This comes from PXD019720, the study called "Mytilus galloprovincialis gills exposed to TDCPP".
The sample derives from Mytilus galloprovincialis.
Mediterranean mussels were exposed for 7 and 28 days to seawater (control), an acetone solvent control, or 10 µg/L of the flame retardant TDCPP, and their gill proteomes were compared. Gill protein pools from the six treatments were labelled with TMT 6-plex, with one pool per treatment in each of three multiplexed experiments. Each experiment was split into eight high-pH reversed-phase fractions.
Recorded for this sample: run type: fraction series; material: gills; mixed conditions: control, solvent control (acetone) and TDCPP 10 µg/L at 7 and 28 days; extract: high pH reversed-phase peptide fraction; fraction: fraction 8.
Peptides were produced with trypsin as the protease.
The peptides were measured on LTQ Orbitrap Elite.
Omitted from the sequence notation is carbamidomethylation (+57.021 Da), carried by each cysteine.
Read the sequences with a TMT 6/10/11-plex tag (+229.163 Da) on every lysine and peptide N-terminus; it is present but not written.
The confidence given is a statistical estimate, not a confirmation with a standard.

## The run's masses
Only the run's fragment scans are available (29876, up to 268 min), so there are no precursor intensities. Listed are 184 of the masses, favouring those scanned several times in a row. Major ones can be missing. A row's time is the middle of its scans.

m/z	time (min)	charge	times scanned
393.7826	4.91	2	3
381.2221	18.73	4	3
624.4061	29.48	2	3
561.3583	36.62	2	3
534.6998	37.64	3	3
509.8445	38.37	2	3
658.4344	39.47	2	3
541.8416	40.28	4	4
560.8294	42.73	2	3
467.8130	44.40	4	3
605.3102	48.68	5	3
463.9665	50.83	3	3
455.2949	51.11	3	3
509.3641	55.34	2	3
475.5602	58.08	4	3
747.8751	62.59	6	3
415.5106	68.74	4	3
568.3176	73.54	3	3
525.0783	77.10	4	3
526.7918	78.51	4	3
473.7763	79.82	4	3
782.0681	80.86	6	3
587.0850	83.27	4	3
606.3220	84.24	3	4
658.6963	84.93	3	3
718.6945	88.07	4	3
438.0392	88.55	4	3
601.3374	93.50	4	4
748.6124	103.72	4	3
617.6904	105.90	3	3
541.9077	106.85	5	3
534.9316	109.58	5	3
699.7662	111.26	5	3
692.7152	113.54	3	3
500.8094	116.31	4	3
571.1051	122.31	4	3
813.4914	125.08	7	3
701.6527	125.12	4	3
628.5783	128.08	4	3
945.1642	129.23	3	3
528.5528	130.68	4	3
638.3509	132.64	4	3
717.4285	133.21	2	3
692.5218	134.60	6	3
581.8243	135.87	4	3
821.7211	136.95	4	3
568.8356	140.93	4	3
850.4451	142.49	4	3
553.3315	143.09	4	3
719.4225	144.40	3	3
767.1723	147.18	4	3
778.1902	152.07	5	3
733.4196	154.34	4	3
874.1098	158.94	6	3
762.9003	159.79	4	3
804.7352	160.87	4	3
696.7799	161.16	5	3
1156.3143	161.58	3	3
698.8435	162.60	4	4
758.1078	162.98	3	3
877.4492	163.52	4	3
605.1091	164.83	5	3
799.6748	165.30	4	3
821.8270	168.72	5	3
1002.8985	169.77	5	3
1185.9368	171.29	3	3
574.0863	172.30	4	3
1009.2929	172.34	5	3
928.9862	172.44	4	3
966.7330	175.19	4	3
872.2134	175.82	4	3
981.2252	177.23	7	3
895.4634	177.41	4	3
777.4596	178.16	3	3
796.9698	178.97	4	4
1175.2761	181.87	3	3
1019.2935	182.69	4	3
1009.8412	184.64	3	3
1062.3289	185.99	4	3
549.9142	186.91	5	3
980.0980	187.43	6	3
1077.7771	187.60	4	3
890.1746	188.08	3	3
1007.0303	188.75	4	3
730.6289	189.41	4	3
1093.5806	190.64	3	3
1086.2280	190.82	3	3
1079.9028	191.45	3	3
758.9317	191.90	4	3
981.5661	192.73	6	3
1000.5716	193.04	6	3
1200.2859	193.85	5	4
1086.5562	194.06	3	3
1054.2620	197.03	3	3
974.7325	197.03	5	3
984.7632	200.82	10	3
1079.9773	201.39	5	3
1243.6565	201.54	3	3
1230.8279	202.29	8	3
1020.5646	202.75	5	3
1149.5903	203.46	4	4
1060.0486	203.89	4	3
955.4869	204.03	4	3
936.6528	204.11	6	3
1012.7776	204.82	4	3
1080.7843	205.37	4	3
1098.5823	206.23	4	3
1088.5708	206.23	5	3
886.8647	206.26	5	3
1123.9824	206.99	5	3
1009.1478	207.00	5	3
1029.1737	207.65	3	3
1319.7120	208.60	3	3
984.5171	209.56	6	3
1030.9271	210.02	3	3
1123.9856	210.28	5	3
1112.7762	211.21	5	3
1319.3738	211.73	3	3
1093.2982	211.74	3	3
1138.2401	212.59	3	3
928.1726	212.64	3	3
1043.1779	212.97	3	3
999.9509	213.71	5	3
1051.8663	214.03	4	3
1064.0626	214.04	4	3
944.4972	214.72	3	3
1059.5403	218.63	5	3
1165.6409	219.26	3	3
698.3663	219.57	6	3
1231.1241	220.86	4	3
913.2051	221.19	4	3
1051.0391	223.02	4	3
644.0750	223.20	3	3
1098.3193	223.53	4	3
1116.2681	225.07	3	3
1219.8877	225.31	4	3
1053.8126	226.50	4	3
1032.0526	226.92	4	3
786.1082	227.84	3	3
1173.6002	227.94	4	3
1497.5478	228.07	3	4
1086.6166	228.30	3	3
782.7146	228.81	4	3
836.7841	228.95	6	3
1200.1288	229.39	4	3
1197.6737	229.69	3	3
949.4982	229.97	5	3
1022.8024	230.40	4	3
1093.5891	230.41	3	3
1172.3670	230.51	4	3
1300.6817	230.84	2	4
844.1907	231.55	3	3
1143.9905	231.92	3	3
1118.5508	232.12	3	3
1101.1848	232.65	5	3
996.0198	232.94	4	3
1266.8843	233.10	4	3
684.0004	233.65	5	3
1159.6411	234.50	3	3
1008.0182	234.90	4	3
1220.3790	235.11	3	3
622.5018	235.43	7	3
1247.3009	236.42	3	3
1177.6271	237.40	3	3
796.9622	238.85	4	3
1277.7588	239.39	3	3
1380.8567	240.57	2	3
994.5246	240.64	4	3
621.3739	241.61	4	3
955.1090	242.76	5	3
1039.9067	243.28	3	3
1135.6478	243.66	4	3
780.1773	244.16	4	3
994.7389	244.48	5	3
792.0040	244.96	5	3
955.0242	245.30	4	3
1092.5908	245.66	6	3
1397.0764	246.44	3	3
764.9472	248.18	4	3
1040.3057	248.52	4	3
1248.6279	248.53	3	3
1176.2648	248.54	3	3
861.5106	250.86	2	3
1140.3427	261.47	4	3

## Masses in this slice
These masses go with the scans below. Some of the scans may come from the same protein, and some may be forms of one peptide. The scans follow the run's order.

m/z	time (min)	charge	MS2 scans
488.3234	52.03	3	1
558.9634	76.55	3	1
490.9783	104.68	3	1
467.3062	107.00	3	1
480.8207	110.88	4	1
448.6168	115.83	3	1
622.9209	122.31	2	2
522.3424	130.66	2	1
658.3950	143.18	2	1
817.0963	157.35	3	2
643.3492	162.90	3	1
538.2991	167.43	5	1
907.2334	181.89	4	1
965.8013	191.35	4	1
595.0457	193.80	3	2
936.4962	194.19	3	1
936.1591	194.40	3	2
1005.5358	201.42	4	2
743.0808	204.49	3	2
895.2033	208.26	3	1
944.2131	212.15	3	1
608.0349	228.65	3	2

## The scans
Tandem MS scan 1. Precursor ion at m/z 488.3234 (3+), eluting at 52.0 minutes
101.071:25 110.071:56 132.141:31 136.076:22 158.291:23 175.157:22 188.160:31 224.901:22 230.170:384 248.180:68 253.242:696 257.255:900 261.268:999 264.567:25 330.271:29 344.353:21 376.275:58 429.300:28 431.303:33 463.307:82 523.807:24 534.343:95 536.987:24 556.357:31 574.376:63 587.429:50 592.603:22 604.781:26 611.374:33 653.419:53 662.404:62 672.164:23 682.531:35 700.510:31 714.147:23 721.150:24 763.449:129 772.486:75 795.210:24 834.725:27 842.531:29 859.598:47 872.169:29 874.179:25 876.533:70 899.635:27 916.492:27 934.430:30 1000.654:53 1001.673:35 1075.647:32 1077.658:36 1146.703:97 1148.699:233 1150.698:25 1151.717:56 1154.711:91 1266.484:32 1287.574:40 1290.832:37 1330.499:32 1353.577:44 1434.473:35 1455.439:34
Likeliest peptide: KITQASK
Estimated confidence: 90%
Alternative assignments: nothing close
Source protein: Tripartite motif-containing protein 2/3 (MGAL_10B088142, A0A8B6EQ81)
Peak identities: 101.071 (imm(Q)), 230.170 (whole tag), 376.275 (y1), 463.307 (y2), 534.343 (y3), 587.429 (b1), 662.404 (y4), 700.510 (b2), 763.449 (y5), 876.533 (y6), 1000.654 (b5)

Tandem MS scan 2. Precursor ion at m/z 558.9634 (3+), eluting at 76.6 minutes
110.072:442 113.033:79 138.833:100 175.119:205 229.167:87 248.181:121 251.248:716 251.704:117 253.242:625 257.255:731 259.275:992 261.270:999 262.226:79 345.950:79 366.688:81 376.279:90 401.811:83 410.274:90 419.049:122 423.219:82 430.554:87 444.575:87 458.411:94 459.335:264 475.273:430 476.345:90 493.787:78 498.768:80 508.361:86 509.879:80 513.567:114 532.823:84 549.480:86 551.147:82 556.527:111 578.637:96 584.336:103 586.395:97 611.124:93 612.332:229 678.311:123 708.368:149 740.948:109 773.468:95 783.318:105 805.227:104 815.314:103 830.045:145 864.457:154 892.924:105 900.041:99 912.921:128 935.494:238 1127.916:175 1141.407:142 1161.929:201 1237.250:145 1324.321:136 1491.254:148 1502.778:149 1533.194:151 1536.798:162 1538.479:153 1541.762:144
Likeliest peptide: SSAHQAGVGTIFDR
Estimated confidence: 90%
Alternative assignments: nothing close
Source protein: Retinoid X receptor alpha (MGAL_10B092503, A0A8B6BRQ6)
Peak identities: 110.072 (imm(H)), 175.119 (y1), 475.273 (b3), 584.336 (a4), 612.332 (b4), 708.368 (y6), 864.457 (y8), 935.494 (y9)

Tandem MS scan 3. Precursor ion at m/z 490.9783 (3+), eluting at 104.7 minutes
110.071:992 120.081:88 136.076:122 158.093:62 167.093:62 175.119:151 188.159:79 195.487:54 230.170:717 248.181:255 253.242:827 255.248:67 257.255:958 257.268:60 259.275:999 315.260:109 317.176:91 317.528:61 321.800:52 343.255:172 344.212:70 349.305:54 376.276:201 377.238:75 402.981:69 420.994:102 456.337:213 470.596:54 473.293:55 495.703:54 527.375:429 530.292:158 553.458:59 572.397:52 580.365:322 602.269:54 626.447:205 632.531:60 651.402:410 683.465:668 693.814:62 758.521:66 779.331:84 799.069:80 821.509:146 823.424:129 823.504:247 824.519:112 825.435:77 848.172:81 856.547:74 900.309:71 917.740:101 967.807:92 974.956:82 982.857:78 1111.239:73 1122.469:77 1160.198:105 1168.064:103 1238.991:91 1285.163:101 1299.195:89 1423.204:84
Likeliest peptide: IIAVGHAGFK
Estimated confidence: 99%
Alternative assignments: nothing close
Source protein: 5'-nucleotidase (MGAL_10B080142, A0A8B6DWU5)
Peak identities: 110.071 (imm(H)), 120.081 (imm(F)), 230.170 (whole tag), 315.260 (a1), 343.255 (b1), 376.276 (y1), 456.337 (b2), 527.375 (b3), 580.365 (y3), 626.447 (b4), 651.402 (y4), 683.465 (b5)

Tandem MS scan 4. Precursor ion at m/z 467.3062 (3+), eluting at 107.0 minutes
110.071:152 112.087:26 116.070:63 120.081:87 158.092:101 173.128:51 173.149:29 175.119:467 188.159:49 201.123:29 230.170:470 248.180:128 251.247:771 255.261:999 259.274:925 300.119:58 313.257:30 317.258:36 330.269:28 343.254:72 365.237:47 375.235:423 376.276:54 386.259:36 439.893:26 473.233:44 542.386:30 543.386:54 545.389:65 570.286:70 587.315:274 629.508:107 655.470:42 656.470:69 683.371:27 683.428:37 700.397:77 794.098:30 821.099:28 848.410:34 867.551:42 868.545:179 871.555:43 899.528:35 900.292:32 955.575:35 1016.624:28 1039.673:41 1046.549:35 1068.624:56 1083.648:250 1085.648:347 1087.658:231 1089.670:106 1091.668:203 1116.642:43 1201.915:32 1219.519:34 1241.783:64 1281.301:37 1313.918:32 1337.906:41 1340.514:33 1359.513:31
Likeliest peptide: LKLPDSLR
Estimated confidence: 90%
Alternative assignments: nothing close
Source protein: Uncharacterized protein (MGAL_10B000692, A0A8B6E764)
Peak identities: 112.087 (imm(R-NH3)), 158.092 (y1-NH3), 175.119 (y1), 230.170 (whole tag), 343.254 (b1), 375.235 (y3), 473.233 (y4-NH3), 570.286 (y5-NH3), 587.315 (y5), 683.371 (y6-NH3), 700.397 (y6)

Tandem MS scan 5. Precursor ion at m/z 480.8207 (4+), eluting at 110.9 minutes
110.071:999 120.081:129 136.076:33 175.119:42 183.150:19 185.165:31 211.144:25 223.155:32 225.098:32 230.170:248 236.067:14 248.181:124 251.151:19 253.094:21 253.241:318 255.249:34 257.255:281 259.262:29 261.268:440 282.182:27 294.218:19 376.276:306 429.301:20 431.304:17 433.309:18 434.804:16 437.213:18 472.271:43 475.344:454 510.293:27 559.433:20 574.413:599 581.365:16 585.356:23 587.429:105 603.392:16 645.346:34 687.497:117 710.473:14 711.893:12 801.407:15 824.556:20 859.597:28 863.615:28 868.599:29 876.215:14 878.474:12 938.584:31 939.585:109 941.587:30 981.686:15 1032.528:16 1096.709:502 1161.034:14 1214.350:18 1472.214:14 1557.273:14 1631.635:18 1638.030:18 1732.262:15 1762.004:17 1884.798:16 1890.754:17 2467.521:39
Likeliest peptide: KPLALDHIVVK
Estimated confidence: 99%
Alternative assignments: nothing close
Source protein: Calponin-homology (CH) domain-containing protein (MGAL_10B049291, A0A8B6DES3)
Peak identities: 110.071 (imm(H)), 183.150 (internal PL-CO), 211.144 (internal PL), 223.155 (internal HI-CO), 225.098 (internal DH-CO), 230.170 (whole tag), 251.151 (internal HI), 253.094 (internal DH), 282.182 (internal PLA), 294.218 (b1++), 376.276 (y1), 434.804 (b4++), 437.213 (internal ALDH), 475.344 (y2), 510.293 (internal PLALD), 559.433 (a1), 574.413 (y3), 587.429 (b1), 687.497 (y4), 824.556 (y5), 868.599 (b4), 939.585 (y6), 981.686 (b5), 1096.709 (b6)

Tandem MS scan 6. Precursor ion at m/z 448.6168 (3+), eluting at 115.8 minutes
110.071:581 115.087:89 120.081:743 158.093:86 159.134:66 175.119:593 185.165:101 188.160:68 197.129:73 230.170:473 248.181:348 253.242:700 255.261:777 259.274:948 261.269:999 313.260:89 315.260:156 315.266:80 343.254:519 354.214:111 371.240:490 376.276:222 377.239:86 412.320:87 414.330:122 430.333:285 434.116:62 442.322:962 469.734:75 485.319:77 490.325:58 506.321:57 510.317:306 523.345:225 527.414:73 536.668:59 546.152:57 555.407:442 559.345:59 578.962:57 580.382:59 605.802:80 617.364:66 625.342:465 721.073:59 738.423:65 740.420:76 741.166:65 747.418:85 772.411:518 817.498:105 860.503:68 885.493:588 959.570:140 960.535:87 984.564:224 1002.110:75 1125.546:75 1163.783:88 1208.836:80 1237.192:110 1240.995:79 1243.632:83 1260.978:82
Likeliest peptide: LVLFDRPVR
Estimated confidence: 99%
Alternative assignments: nothing close
Source protein: Rna-binding 15-like protein (AM593_10285, A0A3L5TR60)
Peak identities: 120.081 (imm(F)), 158.093 (y1-NH3), 175.119 (y1), 197.129 (internal PV), 230.170 (whole tag), 315.260 (a1), 343.254 (b1), 354.214 (y3-NH3), 371.240 (y3), 414.330 (a2), 442.322 (b2), 510.317 (y4-NH3), 527.414 (a3), 555.407 (b3), 625.342 (y5-NH3), 772.411 (y6-NH3), 817.498 (b5), 885.493 (y7-NH3), 984.564 (y8-NH3)

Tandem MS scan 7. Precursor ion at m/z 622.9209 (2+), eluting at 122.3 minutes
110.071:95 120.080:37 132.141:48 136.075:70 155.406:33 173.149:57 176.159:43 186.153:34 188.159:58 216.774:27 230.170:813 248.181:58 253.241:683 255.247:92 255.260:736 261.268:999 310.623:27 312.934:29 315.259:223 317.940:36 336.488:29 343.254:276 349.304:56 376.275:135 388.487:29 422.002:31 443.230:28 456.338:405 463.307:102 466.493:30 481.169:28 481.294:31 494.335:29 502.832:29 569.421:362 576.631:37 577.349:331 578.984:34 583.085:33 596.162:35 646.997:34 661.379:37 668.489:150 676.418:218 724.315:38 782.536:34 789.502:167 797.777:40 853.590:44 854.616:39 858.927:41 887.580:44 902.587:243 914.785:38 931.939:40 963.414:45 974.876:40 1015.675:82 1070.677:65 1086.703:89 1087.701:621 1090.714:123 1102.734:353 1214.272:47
Likeliest peptide: ILLVNSK
Estimated confidence: 90%
Alternative assignments: nothing close
Source protein: Protein scribble (MGAL_10B085492, A0A8B6F0T3)
Peak identities: 230.170 (whole tag), 315.259 (a1), 343.254 (b1), 376.275 (y1), 456.338 (b2), 463.307 (y2), 569.421 (b3), 577.349 (y3), 668.489 (b4), 676.418 (y4), 782.536 (b5), 789.502 (y5), 902.587 (y6)

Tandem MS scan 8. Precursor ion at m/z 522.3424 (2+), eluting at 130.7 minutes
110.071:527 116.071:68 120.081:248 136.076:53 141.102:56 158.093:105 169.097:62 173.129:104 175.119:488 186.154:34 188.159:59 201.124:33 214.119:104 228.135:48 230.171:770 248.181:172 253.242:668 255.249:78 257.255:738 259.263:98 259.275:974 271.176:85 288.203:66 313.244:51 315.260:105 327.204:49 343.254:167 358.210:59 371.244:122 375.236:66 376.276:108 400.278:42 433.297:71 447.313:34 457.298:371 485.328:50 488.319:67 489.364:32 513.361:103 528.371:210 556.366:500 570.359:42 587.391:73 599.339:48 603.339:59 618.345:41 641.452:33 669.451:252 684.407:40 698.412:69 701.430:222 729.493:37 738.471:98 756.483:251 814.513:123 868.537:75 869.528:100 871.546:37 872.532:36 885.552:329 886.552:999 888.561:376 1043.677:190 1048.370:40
Likeliest peptide: LNVLSLR
Estimated confidence: 99%
Alternative assignments: nothing close
Source protein: Protein scribble (MGAL_10B085492, A0A8B6F0T3)
Peak identities: 158.093 (y1-NH3), 175.119 (y1), 230.171 (whole tag), 271.176 (y2-NH3), 288.203 (y2), 315.260 (a1), 327.204 (internal NVL), 343.254 (b1), 358.210 (y3-NH3), 375.236 (y3), 457.298 (b2), 488.319 (y4), 528.371 (a3), 556.366 (b3), 570.359 (y5-NH3), 587.391 (y5), 641.452 (a4), 669.451 (b4), 684.407 (y6-NH3), 701.430 (y6), 738.471 (b5-H2O), 756.483 (b5), 1043.677 (precursor)

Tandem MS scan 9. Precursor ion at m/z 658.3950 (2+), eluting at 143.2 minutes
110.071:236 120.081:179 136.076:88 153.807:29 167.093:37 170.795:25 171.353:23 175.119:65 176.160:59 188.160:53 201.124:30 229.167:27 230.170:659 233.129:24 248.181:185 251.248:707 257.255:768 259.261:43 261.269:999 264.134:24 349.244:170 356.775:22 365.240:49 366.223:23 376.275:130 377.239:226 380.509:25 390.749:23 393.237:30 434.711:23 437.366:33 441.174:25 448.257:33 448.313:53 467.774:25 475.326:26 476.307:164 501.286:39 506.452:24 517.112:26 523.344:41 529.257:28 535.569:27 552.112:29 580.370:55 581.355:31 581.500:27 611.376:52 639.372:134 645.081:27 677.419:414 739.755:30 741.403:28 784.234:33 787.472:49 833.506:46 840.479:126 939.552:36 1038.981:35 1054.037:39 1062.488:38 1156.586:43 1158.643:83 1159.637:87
Likeliest peptide: FVYPGFK
Estimated confidence: 99%
Alternative assignments: nothing close
Source protein: Protein scribble (MGAL_10B085492, A0A8B6F0T3)
Peak identities: 120.081 (imm(F)), 136.076 (imm(Y)), 230.170 (whole tag), 349.244 (a1), 376.275 (y1), 377.239 (b1), 448.313 (a2), 476.307 (b2), 523.344 (y2), 580.370 (y3), 611.376 (a3), 639.372 (b3), 677.419 (y4), 840.479 (y5), 939.552 (y6)

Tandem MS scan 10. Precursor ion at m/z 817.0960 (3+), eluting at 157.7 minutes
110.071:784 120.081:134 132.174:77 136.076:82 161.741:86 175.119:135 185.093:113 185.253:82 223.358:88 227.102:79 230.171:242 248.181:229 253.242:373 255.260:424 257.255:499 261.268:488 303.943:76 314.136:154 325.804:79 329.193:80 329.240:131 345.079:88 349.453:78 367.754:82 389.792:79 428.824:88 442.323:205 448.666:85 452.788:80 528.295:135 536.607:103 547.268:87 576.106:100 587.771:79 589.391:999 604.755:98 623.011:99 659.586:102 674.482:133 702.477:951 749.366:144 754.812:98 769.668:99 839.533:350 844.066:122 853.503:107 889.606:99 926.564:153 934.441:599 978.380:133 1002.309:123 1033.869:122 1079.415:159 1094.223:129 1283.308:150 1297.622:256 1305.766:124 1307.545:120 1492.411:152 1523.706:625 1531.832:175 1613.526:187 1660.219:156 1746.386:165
Likeliest peptide: VLFLHSPESYINATTMSPGR
Estimated confidence: 99%
Alternative assignments: nothing close
Source protein: UspA domain-containing protein (MGAL_10B072729, A0A8B6GM25)
Peak identities: 110.071 (imm(H)), 120.081 (imm(F)), 136.076 (imm(Y)), 175.119 (y1), 185.093 (internal SP), 227.102 (internal PE), 230.171 (whole tag), 314.136 (internal SPE), 329.193 (y3), 329.240 (b1), 442.323 (b2), 547.268 (y5), 589.391 (b3), 674.482 (a4), 702.477 (b4), 749.366 (y7), 839.533 (b5), 926.564 (b6), 934.441 (y9), 1297.622 (y12), 1523.706 (y14)

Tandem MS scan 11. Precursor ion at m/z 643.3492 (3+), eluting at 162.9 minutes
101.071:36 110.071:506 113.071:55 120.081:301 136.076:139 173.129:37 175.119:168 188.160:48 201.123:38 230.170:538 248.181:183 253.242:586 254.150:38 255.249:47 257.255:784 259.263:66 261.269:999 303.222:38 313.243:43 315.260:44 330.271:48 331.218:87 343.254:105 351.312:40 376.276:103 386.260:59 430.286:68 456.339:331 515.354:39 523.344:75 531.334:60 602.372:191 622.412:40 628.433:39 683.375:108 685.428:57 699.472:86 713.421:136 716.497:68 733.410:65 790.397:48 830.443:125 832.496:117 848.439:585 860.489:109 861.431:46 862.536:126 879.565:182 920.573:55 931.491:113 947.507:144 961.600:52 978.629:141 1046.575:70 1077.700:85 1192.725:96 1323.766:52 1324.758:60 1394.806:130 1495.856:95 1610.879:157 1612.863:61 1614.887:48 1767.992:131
Likeliest peptide: ILPCFHTFCFK
Estimated confidence: 99%
Alternative assignments: nothing close
Source protein: Tripartite motif-containing protein 2/3 (MGAL_10B088142, A0A8B6EQ81)
Peak identities: 110.071 (imm(H)), 120.081 (imm(F)), 230.170 (whole tag), 315.260 (a1), 343.254 (b1), 376.276 (y1), 456.339 (b2), 523.344 (y2), 683.375 (y3), 685.428 (a4), 713.421 (b4), 830.443 (y4), 832.496 (a5), 860.489 (b5), 931.491 (y5)

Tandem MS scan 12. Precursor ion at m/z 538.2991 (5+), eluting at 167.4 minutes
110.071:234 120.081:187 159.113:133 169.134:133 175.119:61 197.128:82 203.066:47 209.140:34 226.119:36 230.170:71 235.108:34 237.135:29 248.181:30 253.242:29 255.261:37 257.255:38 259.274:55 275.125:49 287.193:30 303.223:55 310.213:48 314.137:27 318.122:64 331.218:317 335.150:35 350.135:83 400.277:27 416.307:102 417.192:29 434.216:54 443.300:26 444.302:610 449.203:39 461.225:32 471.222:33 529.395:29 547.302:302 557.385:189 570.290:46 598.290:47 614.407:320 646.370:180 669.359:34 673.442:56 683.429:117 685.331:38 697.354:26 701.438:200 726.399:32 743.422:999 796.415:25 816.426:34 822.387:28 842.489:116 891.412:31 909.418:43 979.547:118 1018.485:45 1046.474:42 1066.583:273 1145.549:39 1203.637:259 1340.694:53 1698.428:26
Likeliest peptide: TLLGSVSDFVVHHSHVPVLVCR
Estimated confidence: 99%
Alternative assignments: nothing close
Source protein: UspA domain-containing protein (MGAL_10B072729, A0A8B6GM25)
Peak identities: 110.071 (imm(H)), 120.081 (imm(F)), 169.134 (internal VP-CO), 175.119 (y1), 197.128 (internal VP), 203.066 (internal SD), 209.140 (internal VH-CO), 230.170 (whole tag), 237.135 (internal VH), 275.125 (internal HH), 303.223 (a1), 310.213 (internal PVL), 318.122 (y2-NH3), 331.218 (b1), 335.150 (y2), 350.135 (internal SDF), 416.307 (a2), 417.192 (y3-NH3), 434.216 (y3), 444.302 (b2), 449.203 (internal VSDF), 461.225 (internal VHHS), 529.395 (a3), 547.302 (y4), 557.385 (b3), 614.407 (b4), 646.370 (y5), 673.442 (a5), 683.429 (b5-H2O), 701.438 (b5), 726.399 (y6-NH3), 743.422 (y6), 842.489 (y7), 979.547 (y8), 1066.583 (y9), 1203.637 (y10), 1340.694 (y11)

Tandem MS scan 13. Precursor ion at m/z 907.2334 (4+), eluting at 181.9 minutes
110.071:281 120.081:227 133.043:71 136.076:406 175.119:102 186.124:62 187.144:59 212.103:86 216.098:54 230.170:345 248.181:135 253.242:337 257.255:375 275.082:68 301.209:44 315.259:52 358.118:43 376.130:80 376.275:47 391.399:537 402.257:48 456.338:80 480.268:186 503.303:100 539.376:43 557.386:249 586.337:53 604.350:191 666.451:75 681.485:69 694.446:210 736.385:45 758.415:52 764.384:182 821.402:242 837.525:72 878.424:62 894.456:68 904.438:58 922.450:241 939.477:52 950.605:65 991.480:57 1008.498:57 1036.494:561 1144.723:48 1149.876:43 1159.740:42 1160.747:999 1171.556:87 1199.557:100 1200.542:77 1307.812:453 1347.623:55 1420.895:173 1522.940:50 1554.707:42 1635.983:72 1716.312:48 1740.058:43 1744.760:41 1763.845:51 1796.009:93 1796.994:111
Likeliest peptide: ATTTCGTNYFGTLNVCNTLFPLLKPHAR
Estimated confidence: 99%
Alternative assignments: nothing close
Source protein: a variant or close relative of carbonyl reductase (NADPH) (MGAL_10B068250, A0A8B6EIZ8)
Peak identities: 110.071 (imm(H)), 120.081 (imm(F)), 133.043 (imm(C(cam))), 136.076 (imm(Y)), 175.119 (y1), 216.098 (internal TN), 230.170 (whole tag), 275.082 (internal CN), 301.209 (b1), 358.118 (internal CNT-H2O), 376.130 (internal CNT), 402.257 (b2), 480.268 (y4), 503.303 (b3), 586.337 (b4-H2O), 604.350 (b4), 681.485 (internal PLLK), 736.385 (a5), 764.384 (b5), 821.402 (b6), 837.525 (y5), 894.456 (a7), 904.438 (b7-H2O), 922.450 (b7), 950.605 (y6), 1008.498 (a8), 1036.494 (b8), 1160.747 (y8), 1171.556 (a9), 1199.557 (b9), 1307.812 (y9), 1420.895 (y10), 1635.983 (y12), 1796.009 (y13)

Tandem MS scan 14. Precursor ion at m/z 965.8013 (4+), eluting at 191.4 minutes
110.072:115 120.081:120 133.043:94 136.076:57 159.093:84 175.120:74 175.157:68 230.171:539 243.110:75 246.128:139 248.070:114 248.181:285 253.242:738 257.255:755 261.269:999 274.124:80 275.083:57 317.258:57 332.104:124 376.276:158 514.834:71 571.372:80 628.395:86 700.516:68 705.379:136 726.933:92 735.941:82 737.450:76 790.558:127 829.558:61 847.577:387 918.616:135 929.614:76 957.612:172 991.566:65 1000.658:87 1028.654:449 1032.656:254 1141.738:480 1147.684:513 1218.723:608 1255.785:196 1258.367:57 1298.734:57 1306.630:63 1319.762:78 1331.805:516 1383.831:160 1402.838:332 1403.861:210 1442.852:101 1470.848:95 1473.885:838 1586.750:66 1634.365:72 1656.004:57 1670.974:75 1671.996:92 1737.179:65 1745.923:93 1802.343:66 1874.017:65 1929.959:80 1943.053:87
Likeliest peptide: unassigned
A peptide near this m/z would explain some peaks: LKEGAAINQSLSCLGNCIAALADNAGGKK (4+, m/z 966.05): 376.276 (y1), 700.516 (b2), 790.558 (y3), 829.558 (b3), 847.577 (y4), 918.616 (y5), 957.612 (b5), 1028.654 (b6), 1032.656 (y6), 1141.738 (b7), 1147.684 (y7), 1218.723 (y8), 1255.785 (b8), 1331.805 (y9), 1383.831 (b9), 1402.838 (y10), 1473.885 (y11), 1670.974 (b12)

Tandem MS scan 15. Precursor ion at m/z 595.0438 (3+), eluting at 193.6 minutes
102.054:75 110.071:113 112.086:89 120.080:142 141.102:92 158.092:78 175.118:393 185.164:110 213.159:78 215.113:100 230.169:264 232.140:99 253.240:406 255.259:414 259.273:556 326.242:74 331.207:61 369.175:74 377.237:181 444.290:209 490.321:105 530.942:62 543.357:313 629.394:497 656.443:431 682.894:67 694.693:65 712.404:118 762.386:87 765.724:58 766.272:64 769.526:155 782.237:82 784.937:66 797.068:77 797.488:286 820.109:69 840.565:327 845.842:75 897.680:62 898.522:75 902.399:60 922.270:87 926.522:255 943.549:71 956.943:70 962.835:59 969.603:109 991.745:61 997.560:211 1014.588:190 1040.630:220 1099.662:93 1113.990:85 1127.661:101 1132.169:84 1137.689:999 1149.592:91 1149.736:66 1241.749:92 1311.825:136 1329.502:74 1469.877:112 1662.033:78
Likeliest peptide: FLRPAEAILVLVGR
Estimated confidence: 99%
Alternative assignments: nothing close
Source protein: Calponin-homology (CH) domain-containing protein (MGAL_10B049291, A0A8B6DES3)
Peak identities: 102.054 (imm(E)), 112.086 (imm(R-NH3)), 120.080 (imm(F)), 158.092 (y1-NH3), 175.118 (y1), 185.164 (internal LV-CO), 213.159 (internal LV), 215.113 (y2-NH3), 230.169 (whole tag), 232.140 (y2), 326.242 (internal ILV), 331.207 (y3), 369.175 (internal PAEA), 377.237 (b1), 444.290 (y4), 490.321 (b2), 543.357 (y5), 629.394 (b3-NH3), 656.443 (y6), 769.526 (y7), 797.488 (b5-NH3), 840.565 (y8), 926.522 (b6-NH3), 943.549 (b6), 969.603 (y9), 997.560 (b7-NH3), 1014.588 (b7), 1040.630 (y10), 1127.661 (b8), 1137.689 (y11)

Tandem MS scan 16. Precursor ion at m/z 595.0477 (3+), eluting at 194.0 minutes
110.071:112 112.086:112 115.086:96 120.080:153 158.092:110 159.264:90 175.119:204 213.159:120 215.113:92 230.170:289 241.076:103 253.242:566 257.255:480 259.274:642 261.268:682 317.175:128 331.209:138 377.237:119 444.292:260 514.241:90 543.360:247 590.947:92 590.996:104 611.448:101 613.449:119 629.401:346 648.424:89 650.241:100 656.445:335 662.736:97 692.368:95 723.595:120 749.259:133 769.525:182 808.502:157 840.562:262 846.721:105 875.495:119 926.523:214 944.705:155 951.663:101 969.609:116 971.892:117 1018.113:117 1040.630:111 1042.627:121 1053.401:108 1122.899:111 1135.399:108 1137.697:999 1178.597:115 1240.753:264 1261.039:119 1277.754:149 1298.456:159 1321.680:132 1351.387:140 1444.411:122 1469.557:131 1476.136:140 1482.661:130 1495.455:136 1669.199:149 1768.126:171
The same precursor as scan 15 and at about the same time. Recurring here: scan 15's y4, y5, y6, y7, y8, y9, y10 and y11.
Likeliest peptide: FLRPAEAILVLVGR
Estimated confidence: 90%
Alternative assignments: nothing close
Source protein: Calponin-homology (CH) domain-containing protein (MGAL_10B049291, A0A8B6DES3)
Peak identities: 112.086 (imm(R-NH3)), 120.080 (imm(F)), 158.092 (y1-NH3), 175.119 (y1), 215.113 (y2-NH3), 230.170 (whole tag), 331.209 (y3), 377.237 (b1), 444.292 (y4), 543.360 (y5), 629.401 (b3-NH3), 656.445 (y6), 769.525 (y7), 840.562 (y8), 926.523 (b6-NH3), 969.609 (y9), 1040.630 (y10), 1137.697 (y11), 1240.753 (b9)

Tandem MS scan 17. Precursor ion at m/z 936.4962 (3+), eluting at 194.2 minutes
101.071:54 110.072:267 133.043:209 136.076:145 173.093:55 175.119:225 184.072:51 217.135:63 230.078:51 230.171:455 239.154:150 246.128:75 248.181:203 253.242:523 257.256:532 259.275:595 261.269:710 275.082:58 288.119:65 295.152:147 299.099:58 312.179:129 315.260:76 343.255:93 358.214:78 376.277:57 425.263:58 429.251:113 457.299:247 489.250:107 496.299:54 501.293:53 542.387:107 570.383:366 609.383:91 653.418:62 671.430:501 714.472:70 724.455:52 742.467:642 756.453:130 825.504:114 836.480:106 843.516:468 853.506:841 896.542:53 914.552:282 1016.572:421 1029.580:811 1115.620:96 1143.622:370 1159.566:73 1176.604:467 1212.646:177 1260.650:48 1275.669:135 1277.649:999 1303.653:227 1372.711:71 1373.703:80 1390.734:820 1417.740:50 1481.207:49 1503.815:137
Likeliest peptide: LNITATADNCLLTCYPFLAIHR selected as M+1
Estimated confidence: 99%
Alternative assignments: nothing close
Source protein: Calponin-homology (CH) domain-containing protein (MGAL_10B049291, A0A8B6DES3)
Peak identities: 110.072 (imm(H)), 133.043 (imm(C(cam))), 136.076 (imm(Y)), 173.093 (internal TA), 175.119 (y1), 230.078 (internal DN), 230.171 (whole tag), 275.082 (internal NC), 288.119 (internal TAD), 295.152 (y2-NH3), 312.179 (y2), 315.260 (a1), 343.255 (b1), 358.214 (internal PFL), 425.263 (y3), 429.251 (internal PFLA), 457.299 (b2), 496.299 (y4), 542.387 (a3), 570.383 (b3), 609.383 (y5), 653.418 (b4-H2O), 671.430 (b4), 714.472 (a5), 724.455 (b5-H2O), 742.467 (b5), 756.453 (y6), 825.504 (b6-H2O), 836.480 (y7-NH3), 843.516 (b6), 853.506 (y7), 896.542 (b7-H2O), 914.552 (b7), 1016.572 (y8), 1029.580 (b8), 1143.622 (b9), 1159.566 (y9-NH3), 1176.604 (y9), 1277.649 (y10), 1303.653 (b10), 1372.711 (y11-H2O), 1373.703 (y11-NH3), 1390.734 (y11), 1503.815 (y12)

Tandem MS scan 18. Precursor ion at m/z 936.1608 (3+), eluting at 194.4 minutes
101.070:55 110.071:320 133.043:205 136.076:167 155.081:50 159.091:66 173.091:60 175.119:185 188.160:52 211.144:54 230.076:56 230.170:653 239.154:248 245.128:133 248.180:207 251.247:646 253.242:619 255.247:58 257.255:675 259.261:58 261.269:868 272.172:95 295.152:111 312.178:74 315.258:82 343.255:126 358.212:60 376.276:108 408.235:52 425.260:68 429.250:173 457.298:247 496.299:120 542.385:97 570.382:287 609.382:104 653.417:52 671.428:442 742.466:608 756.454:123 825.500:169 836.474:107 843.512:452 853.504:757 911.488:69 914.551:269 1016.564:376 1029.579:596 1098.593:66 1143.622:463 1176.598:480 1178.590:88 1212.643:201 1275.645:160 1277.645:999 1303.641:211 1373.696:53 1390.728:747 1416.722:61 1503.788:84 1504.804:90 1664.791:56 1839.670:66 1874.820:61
Likeliest peptide: LNITATADNCLLTCYPFLAIHR
Estimated confidence: 99%
Alternative assignments: nothing close
Source protein: Calponin-homology (CH) domain-containing protein (MGAL_10B049291, A0A8B6DES3)
Peak identities: 110.071 (imm(H)), 133.043 (imm(C(cam))), 136.076 (imm(Y)), 155.081 (internal TA-H2O), 173.091 (internal TA), 175.119 (y1), 230.076 (internal DN), 230.170 (whole tag), 245.128 (internal PF), 295.152 (y2-NH3), 312.178 (y2), 315.258 (a1), 343.255 (b1), 358.212 (internal PFL), 408.235 (y3-NH3), 425.260 (y3), 429.250 (internal PFLA), 457.298 (b2), 496.299 (y4), 542.385 (a3), 570.382 (b3), 609.382 (y5), 653.417 (b4-H2O), 671.428 (b4), 742.466 (b5), 756.454 (y6), 825.500 (b6-H2O), 836.474 (y7-NH3), 843.512 (b6), 853.504 (y7), 914.551 (b7), 1016.564 (y8), 1029.579 (b8), 1143.622 (b9), 1176.598 (y9), 1277.645 (y10), 1303.641 (b10), 1373.696 (y11-NH3), 1390.728 (y11), 1416.722 (b11)

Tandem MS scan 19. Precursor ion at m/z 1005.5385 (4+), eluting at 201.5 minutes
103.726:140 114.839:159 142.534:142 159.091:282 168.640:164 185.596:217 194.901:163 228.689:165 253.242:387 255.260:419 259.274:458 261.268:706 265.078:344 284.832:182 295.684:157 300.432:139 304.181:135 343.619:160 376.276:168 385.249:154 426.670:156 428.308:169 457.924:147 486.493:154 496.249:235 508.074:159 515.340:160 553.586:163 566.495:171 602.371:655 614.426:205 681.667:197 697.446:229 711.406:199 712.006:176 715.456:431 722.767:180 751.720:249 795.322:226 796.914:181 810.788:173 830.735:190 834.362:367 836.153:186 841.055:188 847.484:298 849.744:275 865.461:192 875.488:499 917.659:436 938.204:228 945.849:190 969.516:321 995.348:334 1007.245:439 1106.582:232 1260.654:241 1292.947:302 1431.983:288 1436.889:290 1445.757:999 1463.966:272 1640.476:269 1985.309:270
Likeliest peptide: VVSSICPVGDGEAWVTSGWKPEIHLFNVYGTR
Estimated confidence: 90%
Alternative assignments: nothing close
Source protein: Tripartite motif-containing protein 2/3 (MGAL_10B088142, A0A8B6EQ81)
Peak identities: 159.091 (imm(W)), 428.308 (b2), 496.249 (y4), 515.340 (b3), 602.371 (b4), 697.446 (b5-H2O), 715.456 (b5), 875.488 (b6), 969.516 (y8), 1106.582 (y9), 1445.757 (y12)

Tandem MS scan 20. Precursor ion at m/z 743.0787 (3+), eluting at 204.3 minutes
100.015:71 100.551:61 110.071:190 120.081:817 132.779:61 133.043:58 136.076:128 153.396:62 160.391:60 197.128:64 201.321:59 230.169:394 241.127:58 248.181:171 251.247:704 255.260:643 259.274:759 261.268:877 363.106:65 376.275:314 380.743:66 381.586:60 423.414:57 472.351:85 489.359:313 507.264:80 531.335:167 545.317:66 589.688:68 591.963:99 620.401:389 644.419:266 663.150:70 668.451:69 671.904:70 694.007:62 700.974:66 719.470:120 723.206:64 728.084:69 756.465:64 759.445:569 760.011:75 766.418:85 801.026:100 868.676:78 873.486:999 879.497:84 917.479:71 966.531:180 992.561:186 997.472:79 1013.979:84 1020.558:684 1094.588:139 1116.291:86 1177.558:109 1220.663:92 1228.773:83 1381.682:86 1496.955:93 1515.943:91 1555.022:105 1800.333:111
Likeliest peptide: SLTLDNFIQSCVMLK
Estimated confidence: 99%
Alternative assignments: nothing close
Source protein: EF-hand domain-containing protein (MGAL_10B016292, A0A8B6CV37)
Peak identities: 120.081 (imm(F)), 133.043 (imm(C(cam))), 230.169 (whole tag), 376.275 (y1), 489.359 (y2), 531.335 (b3), 620.401 (y3), 644.419 (b4), 719.470 (y4), 759.445 (b5), 873.486 (b6), 879.497 (y5), 966.531 (y6), 992.561 (a7), 1020.558 (b7), 1094.588 (y7)

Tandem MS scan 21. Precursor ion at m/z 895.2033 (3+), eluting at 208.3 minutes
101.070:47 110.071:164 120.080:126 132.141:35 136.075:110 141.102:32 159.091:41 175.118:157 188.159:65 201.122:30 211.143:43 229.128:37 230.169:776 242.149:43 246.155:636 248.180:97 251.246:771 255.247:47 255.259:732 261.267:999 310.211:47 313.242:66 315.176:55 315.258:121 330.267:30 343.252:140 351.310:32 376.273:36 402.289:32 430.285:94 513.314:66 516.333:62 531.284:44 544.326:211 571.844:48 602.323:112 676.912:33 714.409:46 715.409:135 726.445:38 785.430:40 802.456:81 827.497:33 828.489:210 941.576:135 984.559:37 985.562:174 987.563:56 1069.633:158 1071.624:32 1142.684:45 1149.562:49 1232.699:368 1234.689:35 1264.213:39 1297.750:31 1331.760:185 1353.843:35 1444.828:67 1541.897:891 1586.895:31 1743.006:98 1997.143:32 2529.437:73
Likeliest peptide: LSNPSGKPLVYQILIAGLDAR
Estimated confidence: 99%
Alternative assignments: nothing close
Source protein: Calponin-homology (CH) domain-containing protein (MGAL_10B049291, A0A8B6DES3)
Peak identities: 101.070 (imm(Q)), 136.075 (imm(Y)), 175.118 (y1), 211.143 (internal PL), 229.128 (y2-NH3), 230.169 (whole tag), 242.149 (internal QI), 246.155 (y2), 310.211 (internal PLV), 315.258 (a1), 343.252 (b1), 402.289 (a2), 430.285 (b2), 516.333 (a3), 531.284 (y5), 544.326 (b3), 571.844 (b7++), 602.323 (y6), 676.912 (b9++), 714.409 (y13-NH3++), 715.409 (y7), 726.445 (b10++), 785.430 (b6), 828.489 (y8), 941.576 (y9), 1069.633 (y10), 1142.684 (b7), 1232.699 (y11), 1331.760 (y12), 1444.828 (y13), 1541.897 (y14), 1743.006 (b12)

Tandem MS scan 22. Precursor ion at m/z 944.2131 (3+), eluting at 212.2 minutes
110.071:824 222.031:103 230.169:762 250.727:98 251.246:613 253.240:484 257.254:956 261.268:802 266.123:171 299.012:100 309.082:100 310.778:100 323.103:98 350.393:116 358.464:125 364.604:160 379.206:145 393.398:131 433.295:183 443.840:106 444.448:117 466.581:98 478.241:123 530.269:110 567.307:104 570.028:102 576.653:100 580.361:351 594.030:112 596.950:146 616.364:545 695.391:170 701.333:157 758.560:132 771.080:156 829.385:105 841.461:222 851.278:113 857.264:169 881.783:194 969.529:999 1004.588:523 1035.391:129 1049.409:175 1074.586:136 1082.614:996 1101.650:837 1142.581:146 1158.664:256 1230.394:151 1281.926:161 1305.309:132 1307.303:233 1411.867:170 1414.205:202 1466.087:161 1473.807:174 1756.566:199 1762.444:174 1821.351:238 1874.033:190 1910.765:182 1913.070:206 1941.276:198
Likeliest peptide: WLSPQQLHQIIVGPPVLDFGK
Estimated confidence: 90%
Alternative assignments: nothing close
Source protein: Calponin-homology (CH) domain-containing protein (MGAL_10B049291, A0A8B6DES3)
Peak identities: 110.071 (imm(H)), 230.169 (whole tag), 379.206 (internal QLH), 433.295 (y2), 580.361 (y3), 616.364 (b3), 695.391 (y4), 841.461 (b5), 969.529 (b6), 1004.588 (y7), 1082.614 (b7), 1101.650 (y8), 1158.664 (y9)

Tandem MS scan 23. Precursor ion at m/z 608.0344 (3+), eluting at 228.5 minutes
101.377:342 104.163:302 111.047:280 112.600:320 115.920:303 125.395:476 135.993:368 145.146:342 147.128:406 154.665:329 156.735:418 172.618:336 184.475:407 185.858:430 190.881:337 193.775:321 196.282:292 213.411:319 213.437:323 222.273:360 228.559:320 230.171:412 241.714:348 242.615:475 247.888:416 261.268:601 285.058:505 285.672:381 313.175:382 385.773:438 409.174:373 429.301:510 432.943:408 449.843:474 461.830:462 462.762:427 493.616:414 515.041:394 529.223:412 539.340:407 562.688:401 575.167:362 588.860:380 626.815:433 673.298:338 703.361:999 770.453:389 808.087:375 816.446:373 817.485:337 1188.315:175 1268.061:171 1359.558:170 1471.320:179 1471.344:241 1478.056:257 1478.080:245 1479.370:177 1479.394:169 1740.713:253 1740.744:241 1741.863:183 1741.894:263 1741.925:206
Likeliest peptide: AWTDILLQLYK
Estimated confidence: 25%
Alternative assignments: nothing close
Source protein: Calponin-homology (CH) domain-containing protein (MGAL_10B049291, A0A8B6DES3), if the peptide is right
Peak identities: 230.171 (whole tag), 539.340 (y2), 703.361 (b4), 816.446 (b5)

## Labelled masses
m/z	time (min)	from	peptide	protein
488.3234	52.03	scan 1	KITQASK	Tripartite motif-containing protein 2/3 (A0A8B6EQ81)
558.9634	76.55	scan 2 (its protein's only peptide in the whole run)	SSAHQAGVGTIFDR	Retinoid X receptor alpha (A0A8B6BRQ6) (rests on one peptide)
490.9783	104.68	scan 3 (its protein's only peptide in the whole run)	IIAVGHAGFK	5'-nucleotidase (A0A8B6DWU5) (rests on one peptide)
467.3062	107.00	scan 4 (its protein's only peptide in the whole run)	LKLPDSLR	Uncharacterized protein (A0A8B6E764) (rests on one peptide)
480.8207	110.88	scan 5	KPLALDHIVVK	Calponin-homology (CH) domain-containing protein (A0A8B6DES3)
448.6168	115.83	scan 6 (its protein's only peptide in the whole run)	LVLFDRPVR	Rna-binding 15-like protein (A0A3L5TR60) (rests on one peptide)
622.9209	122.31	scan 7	ILLVNSK	Protein scribble (A0A8B6F0T3)
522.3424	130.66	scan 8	LNVLSLR	Protein scribble (A0A8B6F0T3)
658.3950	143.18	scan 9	FVYPGFK	Protein scribble (A0A8B6F0T3)
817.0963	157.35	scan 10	VLFLHSPESYINATTMSPGR	UspA domain-containing protein (A0A8B6GM25)
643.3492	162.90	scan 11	ILPCFHTFCFK	Tripartite motif-containing protein 2/3 (A0A8B6EQ81)
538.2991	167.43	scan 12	TLLGSVSDFVVHHSHVPVLVCR	UspA domain-containing protein (A0A8B6GM25)
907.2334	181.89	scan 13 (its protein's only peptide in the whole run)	ATTTCGTNYFGTLNVCNTLFPLLKPHAR	a variant or close relative of carbonyl reductase (NADPH) (A0A8B6EIZ8) (rests on one peptide)
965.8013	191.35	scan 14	unknown	-
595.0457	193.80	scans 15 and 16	FLRPAEAILVLVGR	Calponin-homology (CH) domain-containing protein (A0A8B6DES3)
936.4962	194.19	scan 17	LNITATADNCLLTCYPFLAIHR selected as M+1	Calponin-homology (CH) domain-containing protein (A0A8B6DES3)
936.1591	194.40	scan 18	LNITATADNCLLTCYPFLAIHR	Calponin-homology (CH) domain-containing protein (A0A8B6DES3)
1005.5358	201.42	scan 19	VVSSICPVGDGEAWVTSGWKPEIHLFNVYGTR	Tripartite motif-containing protein 2/3 (A0A8B6EQ81)
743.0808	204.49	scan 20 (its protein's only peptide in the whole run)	SLTLDNFIQSCVMLK	EF-hand domain-containing protein (A0A8B6CV37) (rests on one peptide)
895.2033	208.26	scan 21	LSNPSGKPLVYQILIAGLDAR	Calponin-homology (CH) domain-containing protein (A0A8B6DES3)
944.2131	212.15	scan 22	WLSPQQLHQIIVGPPVLDFGK	Calponin-homology (CH) domain-containing protein (A0A8B6DES3)
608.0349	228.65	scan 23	AWTDILLQLYK (only a guess)	Calponin-homology (CH) domain-containing protein (A0A8B6DES3), if the peptide is right

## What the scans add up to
- Scans 1, 11 and 19: 3 peptides of Tripartite motif-containing protein 2/3 (MGAL_10B088142, A0A8B6EQ81). These scans cover residues 30-40, 281-287 and 381-412 of its 638 residues.
- Scans 5, 15, 16, 17, 18, 21 and 22: 5 peptides of Calponin-homology (CH) domain-containing protein (MGAL_10B049291, A0A8B6DES3). These scans cover residues 704-724, 1413-1434, 1896-1916, 1944-1957 and 2435-2445 of its 2784 residues. Scan 23 may belong here too.
- Scans 7, 8 and 9: 3 peptides of Protein scribble (MGAL_10B085492, A0A8B6F0T3). These scans cover residues 123-129, 868-874 and 992-998 of its 1525 residues.
- Scans 10 and 12: 2 peptides of UspA domain-containing protein (MGAL_10B072729, A0A8B6GM25). These scans cover residues 32-51 and 120-141 of its 146 residues.